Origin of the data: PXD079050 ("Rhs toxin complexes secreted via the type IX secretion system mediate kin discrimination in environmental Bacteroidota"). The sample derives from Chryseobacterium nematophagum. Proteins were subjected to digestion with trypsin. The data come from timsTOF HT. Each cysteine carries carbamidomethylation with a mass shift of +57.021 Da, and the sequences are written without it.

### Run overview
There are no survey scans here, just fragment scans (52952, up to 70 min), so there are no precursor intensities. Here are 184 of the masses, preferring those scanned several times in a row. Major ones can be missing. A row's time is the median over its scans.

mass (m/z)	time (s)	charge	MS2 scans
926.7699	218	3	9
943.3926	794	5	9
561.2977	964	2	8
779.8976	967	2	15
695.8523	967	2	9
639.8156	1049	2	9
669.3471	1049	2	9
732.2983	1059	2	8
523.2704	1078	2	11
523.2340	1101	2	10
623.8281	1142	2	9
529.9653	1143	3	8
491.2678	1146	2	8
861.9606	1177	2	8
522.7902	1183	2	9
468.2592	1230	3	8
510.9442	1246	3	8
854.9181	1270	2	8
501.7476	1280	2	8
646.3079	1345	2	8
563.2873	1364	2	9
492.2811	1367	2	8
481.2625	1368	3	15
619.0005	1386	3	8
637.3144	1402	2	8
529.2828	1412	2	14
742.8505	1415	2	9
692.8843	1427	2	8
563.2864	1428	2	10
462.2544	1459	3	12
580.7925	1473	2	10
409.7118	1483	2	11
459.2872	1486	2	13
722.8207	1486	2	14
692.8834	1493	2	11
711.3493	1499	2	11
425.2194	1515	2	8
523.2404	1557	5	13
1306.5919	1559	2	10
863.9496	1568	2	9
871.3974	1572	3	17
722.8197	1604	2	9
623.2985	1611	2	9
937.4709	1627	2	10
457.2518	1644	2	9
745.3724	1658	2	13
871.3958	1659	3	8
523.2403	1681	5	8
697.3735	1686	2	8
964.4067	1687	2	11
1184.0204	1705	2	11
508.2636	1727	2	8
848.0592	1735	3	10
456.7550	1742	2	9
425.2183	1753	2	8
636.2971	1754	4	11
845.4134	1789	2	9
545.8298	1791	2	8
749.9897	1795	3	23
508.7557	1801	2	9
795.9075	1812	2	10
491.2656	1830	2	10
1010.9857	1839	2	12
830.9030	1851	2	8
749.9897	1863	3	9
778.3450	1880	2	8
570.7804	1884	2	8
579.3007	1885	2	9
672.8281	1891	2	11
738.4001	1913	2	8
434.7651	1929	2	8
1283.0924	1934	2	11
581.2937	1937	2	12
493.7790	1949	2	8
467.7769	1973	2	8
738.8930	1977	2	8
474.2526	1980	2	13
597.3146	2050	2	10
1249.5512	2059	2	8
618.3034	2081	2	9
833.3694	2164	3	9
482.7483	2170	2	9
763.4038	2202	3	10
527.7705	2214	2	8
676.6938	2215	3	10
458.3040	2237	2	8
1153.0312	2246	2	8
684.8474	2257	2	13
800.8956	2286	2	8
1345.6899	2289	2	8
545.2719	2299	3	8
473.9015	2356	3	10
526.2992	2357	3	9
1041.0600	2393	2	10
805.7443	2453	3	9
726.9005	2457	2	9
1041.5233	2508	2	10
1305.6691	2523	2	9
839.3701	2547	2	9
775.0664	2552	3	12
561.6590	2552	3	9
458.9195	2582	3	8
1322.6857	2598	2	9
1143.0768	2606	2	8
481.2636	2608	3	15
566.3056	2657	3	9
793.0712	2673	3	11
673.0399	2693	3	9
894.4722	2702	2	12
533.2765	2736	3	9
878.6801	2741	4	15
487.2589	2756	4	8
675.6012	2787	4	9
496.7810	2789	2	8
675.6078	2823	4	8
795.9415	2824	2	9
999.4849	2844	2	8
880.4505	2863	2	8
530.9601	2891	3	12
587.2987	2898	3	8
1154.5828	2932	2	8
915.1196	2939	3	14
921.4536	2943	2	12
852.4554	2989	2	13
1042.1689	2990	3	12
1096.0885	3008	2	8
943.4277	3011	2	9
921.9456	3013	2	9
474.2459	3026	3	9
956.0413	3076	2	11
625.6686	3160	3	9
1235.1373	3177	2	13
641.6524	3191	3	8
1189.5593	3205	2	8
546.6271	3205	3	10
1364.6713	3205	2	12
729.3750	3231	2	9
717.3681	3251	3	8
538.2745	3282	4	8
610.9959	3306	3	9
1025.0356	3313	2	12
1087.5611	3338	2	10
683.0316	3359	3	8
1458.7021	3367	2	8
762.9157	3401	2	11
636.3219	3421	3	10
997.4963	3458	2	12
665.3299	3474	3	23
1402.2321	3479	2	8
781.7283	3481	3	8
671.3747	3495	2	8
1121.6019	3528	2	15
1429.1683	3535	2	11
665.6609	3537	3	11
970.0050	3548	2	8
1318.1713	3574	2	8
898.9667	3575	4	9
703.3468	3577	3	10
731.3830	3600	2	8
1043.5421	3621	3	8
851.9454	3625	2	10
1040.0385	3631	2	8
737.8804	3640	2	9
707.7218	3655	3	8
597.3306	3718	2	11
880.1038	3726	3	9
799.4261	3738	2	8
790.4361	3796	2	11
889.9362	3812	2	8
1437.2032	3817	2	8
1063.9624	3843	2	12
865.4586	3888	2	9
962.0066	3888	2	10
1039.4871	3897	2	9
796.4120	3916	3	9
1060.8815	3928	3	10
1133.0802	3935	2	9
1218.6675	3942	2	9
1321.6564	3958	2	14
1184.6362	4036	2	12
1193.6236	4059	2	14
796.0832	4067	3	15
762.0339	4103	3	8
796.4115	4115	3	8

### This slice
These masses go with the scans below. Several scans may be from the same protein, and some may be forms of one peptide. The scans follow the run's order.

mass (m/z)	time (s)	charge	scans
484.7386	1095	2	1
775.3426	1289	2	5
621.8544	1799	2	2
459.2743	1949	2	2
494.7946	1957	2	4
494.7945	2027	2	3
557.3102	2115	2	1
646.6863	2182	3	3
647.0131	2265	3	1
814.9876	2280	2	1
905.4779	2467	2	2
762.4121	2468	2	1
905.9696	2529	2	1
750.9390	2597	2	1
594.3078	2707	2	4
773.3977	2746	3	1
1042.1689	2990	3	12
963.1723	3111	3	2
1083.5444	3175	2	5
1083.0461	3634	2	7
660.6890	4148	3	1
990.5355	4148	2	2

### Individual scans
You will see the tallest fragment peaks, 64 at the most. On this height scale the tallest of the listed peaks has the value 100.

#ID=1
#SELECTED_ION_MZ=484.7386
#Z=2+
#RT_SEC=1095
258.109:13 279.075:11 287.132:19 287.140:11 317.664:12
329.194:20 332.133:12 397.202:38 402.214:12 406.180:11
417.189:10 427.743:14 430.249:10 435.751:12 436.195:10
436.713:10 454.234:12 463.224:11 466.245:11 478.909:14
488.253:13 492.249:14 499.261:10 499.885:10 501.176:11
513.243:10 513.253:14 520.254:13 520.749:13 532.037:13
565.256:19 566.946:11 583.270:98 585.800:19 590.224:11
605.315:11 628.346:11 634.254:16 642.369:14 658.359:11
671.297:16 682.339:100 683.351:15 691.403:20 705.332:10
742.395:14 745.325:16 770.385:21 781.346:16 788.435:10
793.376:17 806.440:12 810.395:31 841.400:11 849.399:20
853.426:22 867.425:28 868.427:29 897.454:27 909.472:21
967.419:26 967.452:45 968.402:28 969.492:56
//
Candidates:
- TGQVASYDK (prob. 0.98)
Source protein: Uncharacterized protein (D1632_11715, A0A3M7L8K2)
Peak labels: 287.132 b3, 565.256 y5-H2O, 583.270 y5, 682.339 y6, 793.376 y7-NH3, 810.395 y7, 849.399 y8-H2O, 867.425 y8, 868.427 y8 13C

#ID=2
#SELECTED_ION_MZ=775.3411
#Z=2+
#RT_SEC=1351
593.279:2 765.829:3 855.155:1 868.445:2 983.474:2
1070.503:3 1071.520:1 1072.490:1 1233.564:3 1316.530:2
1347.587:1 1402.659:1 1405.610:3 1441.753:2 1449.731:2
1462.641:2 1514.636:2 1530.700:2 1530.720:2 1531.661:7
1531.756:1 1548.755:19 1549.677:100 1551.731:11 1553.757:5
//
Candidates:
- SGGDYSDFKTEESK (prob. 0.90)
Source protein: Uncharacterized protein (D1632_11715, A0A3M7L8K2)
Peak labels: 593.279 y5, 868.445 y7, 983.474 y8, 1070.503 y9, 1233.564 y10, 1316.530 b12, 1405.610 y12, 1462.641 y13, 1549.677 precursor

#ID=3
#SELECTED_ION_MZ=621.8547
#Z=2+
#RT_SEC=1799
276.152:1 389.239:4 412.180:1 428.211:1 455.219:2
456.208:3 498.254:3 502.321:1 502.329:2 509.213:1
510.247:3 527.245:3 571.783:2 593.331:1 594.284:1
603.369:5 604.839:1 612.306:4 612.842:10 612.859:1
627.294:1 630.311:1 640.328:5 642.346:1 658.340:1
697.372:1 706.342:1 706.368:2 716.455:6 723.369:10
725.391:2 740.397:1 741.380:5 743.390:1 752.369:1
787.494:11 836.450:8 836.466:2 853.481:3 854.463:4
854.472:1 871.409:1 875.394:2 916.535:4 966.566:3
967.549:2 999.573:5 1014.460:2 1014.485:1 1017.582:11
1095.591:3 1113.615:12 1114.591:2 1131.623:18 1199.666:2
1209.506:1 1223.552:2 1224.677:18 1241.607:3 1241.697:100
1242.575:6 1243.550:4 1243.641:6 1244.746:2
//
Candidates:
- KN[Ammonia-loss]TEALTIIEK (prob. 0.40)
Source protein: Uncharacterized protein (D1632_11715, A0A3M7L8K2), if the peptide is right
Peak labels: 276.152 y2, 389.239 y3, 428.211 a4, 456.208 b4, 502.321 y4, 527.245 b5, 603.369 y5, 612.842 precursor-H2O^2+, 640.328 b6, 716.455 y6, 723.369 b7-H2O, 741.380 b7, 787.494 y7, 836.450 b8-H2O, 854.463 b8, 916.535 y8, 967.549 b9, 999.573 y9-H2O, 1017.582 y9, 1114.591 y10

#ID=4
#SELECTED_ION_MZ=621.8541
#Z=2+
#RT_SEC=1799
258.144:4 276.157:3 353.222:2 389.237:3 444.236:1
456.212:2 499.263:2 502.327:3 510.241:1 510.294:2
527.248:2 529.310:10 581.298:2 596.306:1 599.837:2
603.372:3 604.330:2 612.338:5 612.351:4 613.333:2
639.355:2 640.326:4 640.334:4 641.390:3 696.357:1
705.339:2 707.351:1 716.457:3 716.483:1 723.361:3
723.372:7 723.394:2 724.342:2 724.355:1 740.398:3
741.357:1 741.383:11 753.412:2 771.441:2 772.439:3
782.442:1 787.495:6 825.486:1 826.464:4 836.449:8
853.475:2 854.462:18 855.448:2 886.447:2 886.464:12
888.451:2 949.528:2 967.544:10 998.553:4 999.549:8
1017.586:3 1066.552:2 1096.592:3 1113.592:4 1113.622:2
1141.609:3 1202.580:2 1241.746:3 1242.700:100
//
Candidates:
- KN[Ammonia-loss]TEALTIIEK (prob. 0.75)
Source protein: Uncharacterized protein (D1632_11715, A0A3M7L8K2), if the peptide is right
Peak labels: 258.144 y2-H2O, 276.157 y2, 389.237 y3, 456.212 b4, 502.327 y4, 527.248 b5, 603.372 y5, 612.338 a6, 613.333 precursor-NH3^2+, 640.334 b6, 716.457 y6, 723.372 b7-H2O, 724.355 b7-NH3, 741.383 b7, 787.495 y7, 826.464 a8, 836.449 b8-H2O, 854.462 b8, 949.528 b9-H2O, 967.544 b9, 1017.586 y9, 1096.592 b10, 1242.700 precursor

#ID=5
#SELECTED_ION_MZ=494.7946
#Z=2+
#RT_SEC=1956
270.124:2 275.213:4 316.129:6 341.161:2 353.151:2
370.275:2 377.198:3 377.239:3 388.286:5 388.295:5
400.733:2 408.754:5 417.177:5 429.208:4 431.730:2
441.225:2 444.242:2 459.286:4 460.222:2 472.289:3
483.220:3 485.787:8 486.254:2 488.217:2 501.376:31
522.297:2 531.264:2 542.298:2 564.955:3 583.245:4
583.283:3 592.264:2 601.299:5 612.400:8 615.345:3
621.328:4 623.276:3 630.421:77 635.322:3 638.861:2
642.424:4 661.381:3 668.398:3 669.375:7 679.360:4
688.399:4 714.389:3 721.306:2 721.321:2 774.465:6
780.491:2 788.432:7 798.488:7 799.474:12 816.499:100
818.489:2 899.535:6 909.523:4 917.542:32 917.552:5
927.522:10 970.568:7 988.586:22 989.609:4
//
Candidates:
- ATWELLKK (prob. 0.99)
Source protein: Uncharacterized protein (D1632_11715, A0A3M7L8K2)
Peak labels: 275.213 y2, 316.129 int(WE), 341.161 b3-H2O, 388.295 y3, 408.754 y6^2+, 417.177 int(TWE), 460.222 a4, 485.787 precursor-H2O^2+, 488.217 b4, 501.376 y4, 542.298 int(WELL), 583.283 b5-H2O, 601.299 b5, 612.400 y5-H2O, 630.421 y5, 714.389 b6, 798.488 y6-H2O, 799.474 y6-NH3, 816.499 y6, 899.535 y7-H2O, 917.542 y7, 988.586 precursor

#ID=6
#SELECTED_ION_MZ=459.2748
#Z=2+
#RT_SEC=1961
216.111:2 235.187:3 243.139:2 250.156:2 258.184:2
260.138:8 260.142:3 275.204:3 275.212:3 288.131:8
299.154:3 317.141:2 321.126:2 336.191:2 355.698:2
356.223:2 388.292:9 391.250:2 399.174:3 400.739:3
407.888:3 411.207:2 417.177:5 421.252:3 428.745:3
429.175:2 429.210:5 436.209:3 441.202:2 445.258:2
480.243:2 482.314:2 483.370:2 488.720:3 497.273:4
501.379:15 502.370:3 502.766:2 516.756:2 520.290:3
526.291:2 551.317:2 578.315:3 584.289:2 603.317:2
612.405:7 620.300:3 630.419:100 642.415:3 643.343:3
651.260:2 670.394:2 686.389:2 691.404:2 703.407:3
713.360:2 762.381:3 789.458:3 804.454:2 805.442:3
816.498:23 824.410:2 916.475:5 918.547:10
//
Relative to scan 5, the neutral mass is about 71.04 Da lighter. The peaks in common include that scan's y3, y4, y5 and y6. Moved by the same mass: scan 5's b4 to 417.177 (b3 here), b6 to 643.343 (b5 here).
Candidates:
- TWELLKK (prob. 0.98)
Source protein: Uncharacterized protein (D1632_11715, A0A3M7L8K2)
Peak labels: 258.184 y2-NH3, 260.138 a2, 275.204 y2, 288.131 b2, 388.292 y3, 417.177 b3, 429.210 int(WEL), 501.379 y4, 612.405 y5-H2O, 630.419 y5, 643.343 b5, 816.498 y6

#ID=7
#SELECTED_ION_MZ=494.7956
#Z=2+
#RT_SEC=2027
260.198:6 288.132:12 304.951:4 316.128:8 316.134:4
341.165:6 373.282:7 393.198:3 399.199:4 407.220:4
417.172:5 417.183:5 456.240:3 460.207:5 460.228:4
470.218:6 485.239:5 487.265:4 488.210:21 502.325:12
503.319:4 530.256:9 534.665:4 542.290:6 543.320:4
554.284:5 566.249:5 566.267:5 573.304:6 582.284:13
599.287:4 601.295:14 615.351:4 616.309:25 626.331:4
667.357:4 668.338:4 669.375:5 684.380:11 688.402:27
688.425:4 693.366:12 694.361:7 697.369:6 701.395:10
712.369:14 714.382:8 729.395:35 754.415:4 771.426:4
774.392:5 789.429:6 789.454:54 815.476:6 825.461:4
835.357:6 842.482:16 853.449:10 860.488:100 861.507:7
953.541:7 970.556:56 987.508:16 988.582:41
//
Candidates:
- KATWELLK (prob. 0.99)
Source protein: Uncharacterized protein (D1632_11715, A0A3M7L8K2)
Peak labels: 260.198 y2, 316.128 int(WE), 373.282 y3, 487.265 b4, 502.325 y4, 599.287 b5-NH3, 616.309 b5, 688.402 y5, 701.395 a6, 712.369 b6-NH3, 729.395 b6, 789.454 y6, 825.461 b7-NH3, 842.482 b7, 860.488 y7, 988.582 precursor

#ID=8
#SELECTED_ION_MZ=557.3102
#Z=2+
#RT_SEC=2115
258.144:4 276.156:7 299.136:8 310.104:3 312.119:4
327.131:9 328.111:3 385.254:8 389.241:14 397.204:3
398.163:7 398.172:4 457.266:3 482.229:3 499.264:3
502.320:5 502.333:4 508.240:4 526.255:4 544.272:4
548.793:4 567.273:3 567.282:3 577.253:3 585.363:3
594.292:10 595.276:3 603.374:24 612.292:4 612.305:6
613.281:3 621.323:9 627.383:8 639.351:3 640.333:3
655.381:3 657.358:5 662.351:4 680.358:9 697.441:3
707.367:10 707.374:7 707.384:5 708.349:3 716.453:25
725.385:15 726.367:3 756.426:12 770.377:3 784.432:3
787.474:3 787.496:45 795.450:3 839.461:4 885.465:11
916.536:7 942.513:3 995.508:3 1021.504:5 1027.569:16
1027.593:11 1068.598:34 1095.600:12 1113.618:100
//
Candidates:
- NT[Dehydrated]EALTIIEK (prob. 0.85)
Source protein: Uncharacterized protein (D1632_11715, A0A3M7L8K2)
Peak labels: 258.144 y2-H2O, 276.156 y2, 299.136 a3, 310.104 b3-NH3, 327.131 b3, 389.241 y3, 457.266 int(TIIE), 502.320 y4, 585.363 y5-H2O, 594.292 b6-H2O, 595.276 b6-NH3, 603.374 y5, 612.305 b6, 707.374 b7-H2O, 716.453 y6, 725.385 b7, 787.496 y7, 916.536 y8, 1113.618 precursor

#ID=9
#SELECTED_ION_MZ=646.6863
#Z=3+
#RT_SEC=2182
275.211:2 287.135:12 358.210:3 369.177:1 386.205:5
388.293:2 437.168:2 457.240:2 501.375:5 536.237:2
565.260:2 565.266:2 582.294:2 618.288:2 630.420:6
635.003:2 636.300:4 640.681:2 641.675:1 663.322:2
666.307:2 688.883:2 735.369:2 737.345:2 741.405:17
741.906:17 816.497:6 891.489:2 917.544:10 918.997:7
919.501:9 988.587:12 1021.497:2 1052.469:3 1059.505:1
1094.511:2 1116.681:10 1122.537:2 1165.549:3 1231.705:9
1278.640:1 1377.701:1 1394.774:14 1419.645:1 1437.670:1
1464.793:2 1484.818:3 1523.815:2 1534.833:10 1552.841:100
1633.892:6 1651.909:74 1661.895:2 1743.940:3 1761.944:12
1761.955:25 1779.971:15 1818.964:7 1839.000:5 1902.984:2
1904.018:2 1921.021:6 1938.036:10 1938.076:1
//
Against scan 5, this peptide measures about 949.46 Da heavier. Recurring here: that scan's y2, y3, y4, y5, y6 and y7. Shifted by that mass: that scan's b4 to 1437.670 (b13 here).
Candidates:
- TGQVASYDKATWELLKK (prob. 0.99)
Source protein: Uncharacterized protein (D1632_11715, A0A3M7L8K2)
Peak labels: 275.211 y2, 287.135 b3, 358.210 a4, 369.177 b4-NH3, 386.205 b4, 388.293 y3, 437.168 int(ASYD), 457.240 b5, 501.375 y4, 630.420 y5, 640.681 precursor-H2O^3+, 688.883 y11-H2O^2+, 741.405 y12^2+, 741.906 y12^2+ 13C, 816.497 y6, 917.544 y7, 918.997 y16^2+, 919.501 y16^2+ 13C, 988.587 y8, 1021.497 b10, 1116.681 y9, 1122.537 b11, 1231.705 y10, 1394.774 y11, 1419.645 b13-H2O, 1437.670 b13, 1464.793 y12-NH3, 1534.833 y13-H2O, 1552.841 y13, 1633.892 y14-H2O, 1651.909 y14, 1761.955 y15-H2O, 1779.971 y15, 1818.964 y16-H2O, 1938.036 precursor

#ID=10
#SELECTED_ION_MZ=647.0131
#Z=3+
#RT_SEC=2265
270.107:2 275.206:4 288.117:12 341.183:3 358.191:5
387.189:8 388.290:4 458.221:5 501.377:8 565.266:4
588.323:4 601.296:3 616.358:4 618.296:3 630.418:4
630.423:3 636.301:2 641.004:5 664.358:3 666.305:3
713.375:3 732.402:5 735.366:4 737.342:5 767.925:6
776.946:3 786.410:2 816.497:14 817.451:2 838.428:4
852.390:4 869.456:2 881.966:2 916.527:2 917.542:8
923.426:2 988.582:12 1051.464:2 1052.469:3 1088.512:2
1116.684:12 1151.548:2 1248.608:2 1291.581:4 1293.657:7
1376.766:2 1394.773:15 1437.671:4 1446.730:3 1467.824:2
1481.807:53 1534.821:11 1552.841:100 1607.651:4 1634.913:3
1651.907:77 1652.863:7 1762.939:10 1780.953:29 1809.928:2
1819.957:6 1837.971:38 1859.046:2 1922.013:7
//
Against scan 9, the neutral mass is about 0.98 Da heavier. Recurring here: that scan's y5, y6, y7, y8, y9, y11, y13 and y14. Shifted by that mass: that scan's b3 to 288.117, b4 to 387.189, b5 to 458.221, y15 to 1780.953.
Candidates:
- TGQ[Deamidated]VASYDKATWELLKK (prob. 0.95)
Source protein: Uncharacterized protein (D1632_11715, A0A3M7L8K2)
Peak labels: 270.107 b3-H2O, 275.206 y2, 288.117 b3, 387.189 b4, 388.290 y3, 458.221 b5, 501.377 y4, 616.358 y10^2+, 630.418 y5, 641.004 precursor-H2O^3+, 732.402 y12-H2O^2+, 767.925 y13-H2O^2+, 816.497 y6, 817.451 y14-H2O^2+, 881.966 y15-H2O^2+, 917.542 y7, 988.582 y8, 1116.684 y9, 1291.581 b12-H2O, 1376.766 y11-H2O, 1394.773 y11, 1481.807 y12, 1534.821 y13-H2O, 1552.841 y13, 1651.907 y14, 1762.939 y15-H2O, 1780.953 y15, 1819.957 y16-H2O, 1837.971 y16

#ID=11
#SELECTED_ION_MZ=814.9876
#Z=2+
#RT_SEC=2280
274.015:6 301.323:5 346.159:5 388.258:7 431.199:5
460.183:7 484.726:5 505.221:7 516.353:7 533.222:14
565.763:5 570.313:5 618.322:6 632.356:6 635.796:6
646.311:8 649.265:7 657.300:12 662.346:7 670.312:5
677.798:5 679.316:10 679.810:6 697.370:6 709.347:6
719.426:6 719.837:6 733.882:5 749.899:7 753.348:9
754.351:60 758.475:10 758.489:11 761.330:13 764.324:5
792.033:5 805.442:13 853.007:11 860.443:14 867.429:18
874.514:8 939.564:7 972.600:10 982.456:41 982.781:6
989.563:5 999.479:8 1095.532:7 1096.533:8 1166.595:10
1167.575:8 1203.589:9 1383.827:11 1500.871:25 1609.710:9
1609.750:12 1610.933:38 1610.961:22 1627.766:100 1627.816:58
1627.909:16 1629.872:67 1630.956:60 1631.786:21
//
Candidates:
- KNTEALTIIEKGLAK (prob. 0.90)
Source protein: Uncharacterized protein (D1632_11715, A0A3M7L8K2)
Peak labels: 388.258 y4, 516.353 y5, 758.475 y7, 1500.871 y14

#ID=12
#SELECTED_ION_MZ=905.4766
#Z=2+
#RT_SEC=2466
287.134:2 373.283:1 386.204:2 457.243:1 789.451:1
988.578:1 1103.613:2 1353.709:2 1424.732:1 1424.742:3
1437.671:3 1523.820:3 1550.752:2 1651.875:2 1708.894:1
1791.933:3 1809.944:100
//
Against scan 9, this peptide measures about 128.10 Da lighter. Shared peaks include scan 9's b3, b4, b5 and b13. Shifted by that mass: that scan's y4 to 373.283 (y3 here), y7 to 789.451 (y6 here), y9 to 988.578 (y8 here), y10 to 1103.613 (y9 here), y13 to 1424.742 (y12 here).
Candidates:
- TGQVASYDKATWELLK (prob. 0.99)
Source protein: Uncharacterized protein (D1632_11715, A0A3M7L8K2)
Peak labels: 287.134 b3, 373.283 y3, 386.204 b4, 457.243 b5, 789.451 y6, 988.578 y8, 1103.613 y9, 1353.709 y11, 1424.742 y12, 1437.671 b13, 1523.820 y13, 1550.752 b14, 1651.875 y14, 1708.894 y15, 1809.944 precursor

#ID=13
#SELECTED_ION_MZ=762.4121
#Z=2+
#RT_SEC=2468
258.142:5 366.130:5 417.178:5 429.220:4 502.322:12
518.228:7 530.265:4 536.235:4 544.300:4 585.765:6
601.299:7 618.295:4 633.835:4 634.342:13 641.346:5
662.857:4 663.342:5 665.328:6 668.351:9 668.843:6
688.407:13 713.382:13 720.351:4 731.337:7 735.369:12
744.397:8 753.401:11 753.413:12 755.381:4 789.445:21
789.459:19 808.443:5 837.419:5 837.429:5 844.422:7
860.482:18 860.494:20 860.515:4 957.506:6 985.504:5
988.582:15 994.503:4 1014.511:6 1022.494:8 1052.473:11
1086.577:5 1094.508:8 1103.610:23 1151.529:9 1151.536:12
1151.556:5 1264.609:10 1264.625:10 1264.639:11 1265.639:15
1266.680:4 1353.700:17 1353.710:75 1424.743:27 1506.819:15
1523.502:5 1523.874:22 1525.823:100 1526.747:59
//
Compared with scan 12, the neutral mass is about 286.13 Da lighter. Recurring here: scan 12's y6, y8, y9, y11 and y12. Shifted by that mass: scan 12's b13 to 1151.536 (b10 here), b14 to 1264.625 (b11 here).
Candidates:
- VASYDKATWELLK (prob. 0.99)
Source protein: Uncharacterized protein (D1632_11715, A0A3M7L8K2)
Peak labels: 258.142 b3, 366.130 int(SYD), 417.178 int(TWE), 502.322 y4, 518.228 b5-H2O, 530.265 int(TWEL), 536.235 b5, 633.835 y10^2+, 668.351 y11-H2O^2+, 668.843 y11-NH3^2+, 688.407 y5, 735.369 b7, 753.401 precursor-H2O^2+, 789.445 y6, 860.482 y7, 988.582 y8, 994.503 a9, 1022.494 b9, 1086.577 y9-NH3, 1103.610 y9, 1151.536 b10, 1264.625 b11, 1265.639 b11 13C, 1266.680 y10, 1353.710 y11, 1424.743 y12

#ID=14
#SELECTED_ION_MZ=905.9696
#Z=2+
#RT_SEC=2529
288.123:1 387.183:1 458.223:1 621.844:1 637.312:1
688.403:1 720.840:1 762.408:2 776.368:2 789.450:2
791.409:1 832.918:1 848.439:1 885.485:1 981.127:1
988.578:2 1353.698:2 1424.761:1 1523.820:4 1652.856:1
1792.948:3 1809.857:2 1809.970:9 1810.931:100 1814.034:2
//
Compared with scan 12, this peptide measures about 0.99 Da heavier. Shared peaks include scan 12's y6, y8, y11, y12 and y13. Shifted by that mass: scan 12's b3 to 288.123, b4 to 387.183, b5 to 458.223, y14 to 1652.856.
Candidates:
- TGQ[Deamidated]VASYDKATWELLK (prob. 0.90)
Source protein: Uncharacterized protein (D1632_11715, A0A3M7L8K2)
Peak labels: 288.123 b3, 387.183 b4, 458.223 b5, 688.403 y5, 762.408 y13^2+, 776.368 b14^2+, 789.450 y6, 832.918 b15^2+, 988.578 y8, 1353.698 y11, 1424.761 y12, 1523.820 y13, 1652.856 y14, 1810.931 precursor

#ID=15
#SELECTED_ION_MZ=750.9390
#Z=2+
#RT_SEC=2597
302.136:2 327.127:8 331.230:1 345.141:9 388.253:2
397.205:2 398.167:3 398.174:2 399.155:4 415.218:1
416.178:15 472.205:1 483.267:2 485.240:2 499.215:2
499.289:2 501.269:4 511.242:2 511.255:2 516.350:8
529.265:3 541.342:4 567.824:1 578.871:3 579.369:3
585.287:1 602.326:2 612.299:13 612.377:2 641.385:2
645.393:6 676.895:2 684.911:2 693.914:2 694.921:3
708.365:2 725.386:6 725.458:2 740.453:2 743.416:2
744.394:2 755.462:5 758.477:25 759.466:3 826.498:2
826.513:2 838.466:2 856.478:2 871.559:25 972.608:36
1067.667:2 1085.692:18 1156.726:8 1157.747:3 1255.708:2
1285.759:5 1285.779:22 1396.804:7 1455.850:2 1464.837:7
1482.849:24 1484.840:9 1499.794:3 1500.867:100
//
Compared with scan 11, this peptide measures about 128.10 Da lighter. The peaks in common include scan 11's y4, y5 and y7.
Candidates:
- NTEALTIIEKGLAK (prob. 0.99)
Source protein: Uncharacterized protein (D1632_11715, A0A3M7L8K2)
Peak labels: 302.136 int(TEA), 327.127 b3-H2O, 331.230 y3, 345.141 b3, 388.253 y4, 398.167 b4-H2O, 399.155 b4-NH3, 415.218 int(TEAL), 416.178 b4, 501.269 a5, 511.255 b5-H2O, 516.350 y5, 529.265 b5, 578.871 y11^2+, 579.369 y11^2+ 13C, 612.299 b6-H2O, 645.393 y6, 684.911 y13-H2O^2+, 693.914 y13^2+, 725.386 b7-H2O, 758.477 y7, 838.466 b8-H2O, 856.478 b8, 871.559 y8, 972.608 y9, 1085.692 y10, 1156.726 y11, 1285.779 y12, 1500.867 precursor

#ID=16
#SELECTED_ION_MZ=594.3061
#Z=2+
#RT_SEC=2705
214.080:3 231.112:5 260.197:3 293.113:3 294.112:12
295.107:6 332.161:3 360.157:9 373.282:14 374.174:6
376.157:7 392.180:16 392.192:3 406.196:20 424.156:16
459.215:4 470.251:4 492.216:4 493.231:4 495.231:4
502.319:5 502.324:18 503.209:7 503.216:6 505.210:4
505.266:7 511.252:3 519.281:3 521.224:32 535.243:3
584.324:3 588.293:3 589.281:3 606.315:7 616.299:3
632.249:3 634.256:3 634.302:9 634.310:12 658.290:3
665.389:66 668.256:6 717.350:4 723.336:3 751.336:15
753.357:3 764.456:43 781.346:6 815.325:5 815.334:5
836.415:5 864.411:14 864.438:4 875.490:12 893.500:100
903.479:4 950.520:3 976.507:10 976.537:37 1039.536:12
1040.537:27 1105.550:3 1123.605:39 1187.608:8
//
Candidates:
- FM[Oxidation]EVYELLK (prob. 0.99)
Source protein: Uncharacterized protein (D1632_11715, A0A3M7L8K2)
Peak labels: 231.112 b2-CH4SO, 260.197 y2, 293.113 int(YE), 360.157 b3-CH4SO, 373.282 y3, 374.174 int(EVY-H2O), 376.157 int(M[Oxidation]EV), 392.180 int(EVY), 406.196 int(YEL), 424.156 b3, 502.324 y4, 505.210 b4-H2O, 505.266 int(VYEL), 519.281 int(YELL), 521.224 int(EVYE), 665.389 y5, 764.456 y6, 815.325 b6, 864.411 b7-CH4SO, 875.490 y7-H2O, 893.500 y7, 976.537 y8-CH4SO, 1040.537 y8, 1187.608 precursor

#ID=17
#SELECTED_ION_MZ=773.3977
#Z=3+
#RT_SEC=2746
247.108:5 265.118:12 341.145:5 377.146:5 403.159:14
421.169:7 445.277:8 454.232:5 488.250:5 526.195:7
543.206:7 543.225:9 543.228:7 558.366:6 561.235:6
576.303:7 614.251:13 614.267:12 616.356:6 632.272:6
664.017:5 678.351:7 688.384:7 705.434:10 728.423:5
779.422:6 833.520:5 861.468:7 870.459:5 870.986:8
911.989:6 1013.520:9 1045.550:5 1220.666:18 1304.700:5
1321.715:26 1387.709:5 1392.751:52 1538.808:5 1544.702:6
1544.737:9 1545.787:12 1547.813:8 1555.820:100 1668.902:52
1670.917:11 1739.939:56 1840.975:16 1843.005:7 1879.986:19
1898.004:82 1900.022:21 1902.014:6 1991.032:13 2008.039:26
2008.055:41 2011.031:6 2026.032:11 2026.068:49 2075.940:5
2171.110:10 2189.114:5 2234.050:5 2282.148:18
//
Candidates:
- EYQGTALYATGNTDKFLANLK (prob. 0.99)
Source protein: Uncharacterized protein (D1632_11715, A0A3M7L8K2)
Peak labels: 265.118 a2, 403.159 b3-H2O, 421.169 b3, 445.277 y4, 558.366 y5, 561.235 b5-H2O, 632.272 b6-H2O, 705.434 y6, 833.520 y7, 861.468 y16-H2O^2+, 870.459 y16^2+, 911.989 y17-H2O^2+, 1013.520 y19^2+, 1220.666 y11, 1304.700 y12-NH3, 1321.715 y12, 1392.751 y13, 1538.808 y14-NH3, 1555.820 y14, 1668.902 y15, 1739.939 y16, 1840.975 y17, 1879.986 y18-H2O, 1898.004 y18, 2008.055 y19-H2O, 2026.068 y19, 2171.110 y20-H2O, 2189.114 y20

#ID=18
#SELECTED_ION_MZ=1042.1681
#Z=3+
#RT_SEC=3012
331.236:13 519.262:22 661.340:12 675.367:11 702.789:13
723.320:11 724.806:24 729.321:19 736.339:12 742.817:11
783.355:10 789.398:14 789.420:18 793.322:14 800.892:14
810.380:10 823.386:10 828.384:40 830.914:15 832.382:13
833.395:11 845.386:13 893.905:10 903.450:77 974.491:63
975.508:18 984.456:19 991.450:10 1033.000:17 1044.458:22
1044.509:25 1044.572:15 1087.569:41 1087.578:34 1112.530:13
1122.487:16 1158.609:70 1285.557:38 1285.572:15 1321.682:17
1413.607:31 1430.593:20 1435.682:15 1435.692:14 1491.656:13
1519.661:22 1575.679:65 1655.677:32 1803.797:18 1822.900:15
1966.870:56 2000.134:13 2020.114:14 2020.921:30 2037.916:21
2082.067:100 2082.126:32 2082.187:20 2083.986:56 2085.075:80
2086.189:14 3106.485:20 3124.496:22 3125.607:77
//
Candidates:
- GNGQEDKVYMYYAGLNYALANNSEQAIK (prob. 0.99)
Source protein: Uncharacterized protein (D1632_11715, A0A3M7L8K2)
Peak labels: 331.236 y3, 661.340 y12^2+, 675.367 y6, 724.806 b12^2+, 729.321 b7, 789.420 y7, 810.380 b8-H2O, 828.384 b8, 845.386 b15^2+, 893.905 b16-NH3^2+, 903.450 y8, 974.491 y9, 991.450 b9, 1087.578 y10, 1122.487 b10, 1158.609 y11, 1285.557 b11, 1321.682 y12, 1430.593 b12-H2O, 1435.692 y13, 1491.656 a13, 1519.661 b13, 1803.797 b16, 1822.900 y17-NH3, 1966.870 b17, 2037.916 b18

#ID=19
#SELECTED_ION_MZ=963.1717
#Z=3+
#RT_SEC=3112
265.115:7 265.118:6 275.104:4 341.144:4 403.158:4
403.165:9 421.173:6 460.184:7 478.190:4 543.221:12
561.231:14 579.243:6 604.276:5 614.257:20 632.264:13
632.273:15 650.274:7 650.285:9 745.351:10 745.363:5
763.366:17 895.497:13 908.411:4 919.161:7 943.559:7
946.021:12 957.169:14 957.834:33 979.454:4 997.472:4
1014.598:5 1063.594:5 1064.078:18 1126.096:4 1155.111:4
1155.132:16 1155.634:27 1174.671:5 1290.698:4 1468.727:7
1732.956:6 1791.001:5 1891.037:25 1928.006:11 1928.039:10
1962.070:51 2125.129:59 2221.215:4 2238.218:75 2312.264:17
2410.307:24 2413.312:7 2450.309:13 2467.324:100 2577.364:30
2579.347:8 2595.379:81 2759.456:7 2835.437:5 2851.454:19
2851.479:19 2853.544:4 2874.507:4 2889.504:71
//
Against scan 17, the neutral mass is about 569.32 Da heavier. Shared peaks include scan 17's b3. Moved by the same mass: scan 17's y4 to 1014.598 (y9 here), y12 to 1891.037 (y17 here), y13 to 1962.070 (y18 here), y14 to 2125.129 (y19 here), y15 to 2238.218 (y20 here).
Candidates:
- EYQGTALYATGNTDKFLANLKEQLAK (prob. 0.90)
Source protein: Uncharacterized protein (D1632_11715, A0A3M7L8K2)
Peak labels: 265.118 a2, 275.104 b2-H2O, 403.158 b3-H2O, 421.173 b3, 460.184 b4-H2O, 478.190 b4, 561.231 b5-H2O, 579.243 b5, 632.264 b6-H2O, 650.274 b6, 745.351 b7-H2O, 763.366 b7, 895.497 y16^2+, 908.411 b8-H2O, 943.559 y8, 946.021 y17^2+, 957.169 precursor-H2O^3+, 979.454 b9-H2O, 997.472 b9, 1014.598 y9, 1155.132 y21^2+, 1155.634 y21^2+ 13C, 1732.956 y15, 1891.037 y17, 1962.070 y18, 2125.129 y19, 2238.218 y20, 2410.307 y22, 2450.309 y23-NH3, 2467.324 y23, 2577.364 y24-H2O, 2595.379 y24

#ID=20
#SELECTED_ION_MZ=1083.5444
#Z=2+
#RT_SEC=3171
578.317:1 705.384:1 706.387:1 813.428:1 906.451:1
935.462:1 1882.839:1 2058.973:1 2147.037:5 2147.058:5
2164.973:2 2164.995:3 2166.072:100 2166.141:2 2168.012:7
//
Candidates:
- IYTDLVNSGYTGVQATYTAK with an M+1 precursor (prob. 0.55)
Source protein: Uncharacterized protein (D1632_11715, A0A3M7L8K2), if the peptide is right
Peak labels: 705.384 b6, 706.387 b6 13C, 906.451 b8

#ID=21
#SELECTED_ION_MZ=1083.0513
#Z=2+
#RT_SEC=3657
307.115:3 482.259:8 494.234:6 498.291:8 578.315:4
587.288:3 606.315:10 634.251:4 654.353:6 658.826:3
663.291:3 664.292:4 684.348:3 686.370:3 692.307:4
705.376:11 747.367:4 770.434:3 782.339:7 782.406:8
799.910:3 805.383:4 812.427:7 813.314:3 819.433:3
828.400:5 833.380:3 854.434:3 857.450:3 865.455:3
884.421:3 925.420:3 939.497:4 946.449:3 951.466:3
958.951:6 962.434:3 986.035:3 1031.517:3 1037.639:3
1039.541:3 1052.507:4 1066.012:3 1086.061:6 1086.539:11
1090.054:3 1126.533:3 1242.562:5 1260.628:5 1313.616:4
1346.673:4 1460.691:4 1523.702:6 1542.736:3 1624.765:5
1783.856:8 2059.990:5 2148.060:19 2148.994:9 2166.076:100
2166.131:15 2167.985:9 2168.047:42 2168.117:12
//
Candidates:
- IYTDLVNSGYTGVQATYTAK (prob. 0.90)
Source protein: Uncharacterized protein (D1632_11715, A0A3M7L8K2)
Peak labels: 482.259 y4, 578.315 a5, 606.315 b5, 654.353 y6, 705.376 b6, 782.406 y7, 819.433 b7, 946.449 b9-NH3, 1039.541 y10, 1126.533 b10, 1346.673 y13, 1460.691 y14, 1542.736 y15-NH3

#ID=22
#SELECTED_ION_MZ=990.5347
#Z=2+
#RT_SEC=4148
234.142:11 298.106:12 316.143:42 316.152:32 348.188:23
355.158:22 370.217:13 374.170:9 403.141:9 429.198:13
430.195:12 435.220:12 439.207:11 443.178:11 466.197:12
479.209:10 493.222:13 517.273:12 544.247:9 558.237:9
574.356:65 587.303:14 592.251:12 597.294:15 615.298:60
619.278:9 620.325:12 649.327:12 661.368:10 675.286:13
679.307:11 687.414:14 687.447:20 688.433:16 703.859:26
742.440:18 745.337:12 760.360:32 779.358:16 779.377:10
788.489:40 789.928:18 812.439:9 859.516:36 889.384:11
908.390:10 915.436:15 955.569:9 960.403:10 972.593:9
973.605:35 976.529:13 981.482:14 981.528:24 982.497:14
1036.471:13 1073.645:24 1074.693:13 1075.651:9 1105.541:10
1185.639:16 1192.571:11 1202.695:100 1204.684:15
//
Candidates:
- SVEADLYETLATLLLNSK (prob. 0.99)
Source protein: Uncharacterized protein (D1632_11715, A0A3M7L8K2)
Peak labels: 234.142 y2, 316.152 b3, 348.188 y3, 429.198 int(EADL), 574.356 y5, 587.303 a6, 597.294 b6-H2O, 615.298 b6, 687.447 y6, 760.360 b7-H2O, 788.489 y7, 859.516 y8, 889.384 b8-H2O, 955.569 y9-NH3, 972.593 y9, 981.528 precursor-H2O^2+, 1073.645 y10, 1192.571 b11, 1202.695 y11

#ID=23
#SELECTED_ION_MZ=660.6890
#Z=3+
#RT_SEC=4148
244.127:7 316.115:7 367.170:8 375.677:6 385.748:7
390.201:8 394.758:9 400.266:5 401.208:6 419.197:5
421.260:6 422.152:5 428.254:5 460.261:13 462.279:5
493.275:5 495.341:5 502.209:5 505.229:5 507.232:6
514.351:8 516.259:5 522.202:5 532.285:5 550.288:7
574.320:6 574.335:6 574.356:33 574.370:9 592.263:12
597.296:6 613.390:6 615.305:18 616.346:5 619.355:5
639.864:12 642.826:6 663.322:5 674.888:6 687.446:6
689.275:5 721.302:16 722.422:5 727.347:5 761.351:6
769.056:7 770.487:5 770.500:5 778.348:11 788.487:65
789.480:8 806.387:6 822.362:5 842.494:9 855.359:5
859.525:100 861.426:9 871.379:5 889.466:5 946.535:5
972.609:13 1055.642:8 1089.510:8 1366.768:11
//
Same neutral mass as scan 22, at another charge and at about the same time. Shared peaks include that scan's b6, y5, y6, y7, y8 and y9.
Candidates:
- SVEADLYETLATLLLNSK (prob. 0.90)
Source protein: Uncharacterized protein (D1632_11715, A0A3M7L8K2)
Peak labels: 316.115 int(EAD), 385.748 y7-H2O^2+, 421.260 y8-H2O^2+, 428.254 int(LLNS), 502.209 b5, 574.356 y5, 597.296 b6-H2O, 615.305 b6, 687.446 y6, 770.487 y7-H2O, 778.348 b7, 788.487 y7, 842.494 y8-NH3, 859.525 y8, 972.609 y9, 1055.642 y10-H2O

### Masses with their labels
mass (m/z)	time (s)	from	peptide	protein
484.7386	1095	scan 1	TGQVASYDK	Uncharacterized protein (A0A3M7L8K2)
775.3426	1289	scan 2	SGGDYSDFKTEESK	Uncharacterized protein (A0A3M7L8K2)
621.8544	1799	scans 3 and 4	KN[Ammonia-loss]TEALTIIEK (uncertain)	Uncharacterized protein (A0A3M7L8K2), if the peptide is right
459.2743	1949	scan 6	TWELLKK	Uncharacterized protein (A0A3M7L8K2)
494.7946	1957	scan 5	ATWELLKK	Uncharacterized protein (A0A3M7L8K2)
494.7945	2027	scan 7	KATWELLK	Uncharacterized protein (A0A3M7L8K2)
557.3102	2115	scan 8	NT[Dehydrated]EALTIIEK	Uncharacterized protein (A0A3M7L8K2)
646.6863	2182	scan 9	TGQVASYDKATWELLKK	Uncharacterized protein (A0A3M7L8K2)
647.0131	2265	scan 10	TGQ[Deamidated]VASYDKATWELLKK	Uncharacterized protein (A0A3M7L8K2)
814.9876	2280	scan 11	KNTEALTIIEKGLAK	Uncharacterized protein (A0A3M7L8K2)
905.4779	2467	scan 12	TGQVASYDKATWELLK	Uncharacterized protein (A0A3M7L8K2)
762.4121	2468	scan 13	VASYDKATWELLK	Uncharacterized protein (A0A3M7L8K2)
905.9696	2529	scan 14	TGQ[Deamidated]VASYDKATWELLK	Uncharacterized protein (A0A3M7L8K2)
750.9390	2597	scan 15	NTEALTIIEKGLAK	Uncharacterized protein (A0A3M7L8K2)
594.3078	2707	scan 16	FM[Oxidation]EVYELLK	Uncharacterized protein (A0A3M7L8K2)
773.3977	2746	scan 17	EYQGTALYATGNTDKFLANLK	Uncharacterized protein (A0A3M7L8K2)
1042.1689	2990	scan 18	GNGQEDKVYMYYAGLNYALANNSEQAIK	Uncharacterized protein (A0A3M7L8K2)
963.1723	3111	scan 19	EYQGTALYATGNTDKFLANLKEQLAK	Uncharacterized protein (A0A3M7L8K2)
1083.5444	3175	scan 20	IYTDLVNSGYTGVQATYTAK with an M+1 precursor (uncertain)	Uncharacterized protein (A0A3M7L8K2), if the peptide is right
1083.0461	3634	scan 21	IYTDLVNSGYTGVQATYTAK	Uncharacterized protein (A0A3M7L8K2)
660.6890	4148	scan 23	SVEADLYETLATLLLNSK	Uncharacterized protein (A0A3M7L8K2)
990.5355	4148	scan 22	SVEADLYETLATLLLNSK	Uncharacterized protein (A0A3M7L8K2)

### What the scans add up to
- Scans 1, 2, 5, 6, 7, 8, 9, 10, 11, 12, 13, 14, 15, 16, 17, 18, 19, 21, 22 and 23: 17 peptides of Uncharacterized protein (D1632_11715, A0A3M7L8K2). These scans cover residues 50-106, 110-173 and 182-207 of its 343 residues. Scans 3, 4 and 20 may belong here too.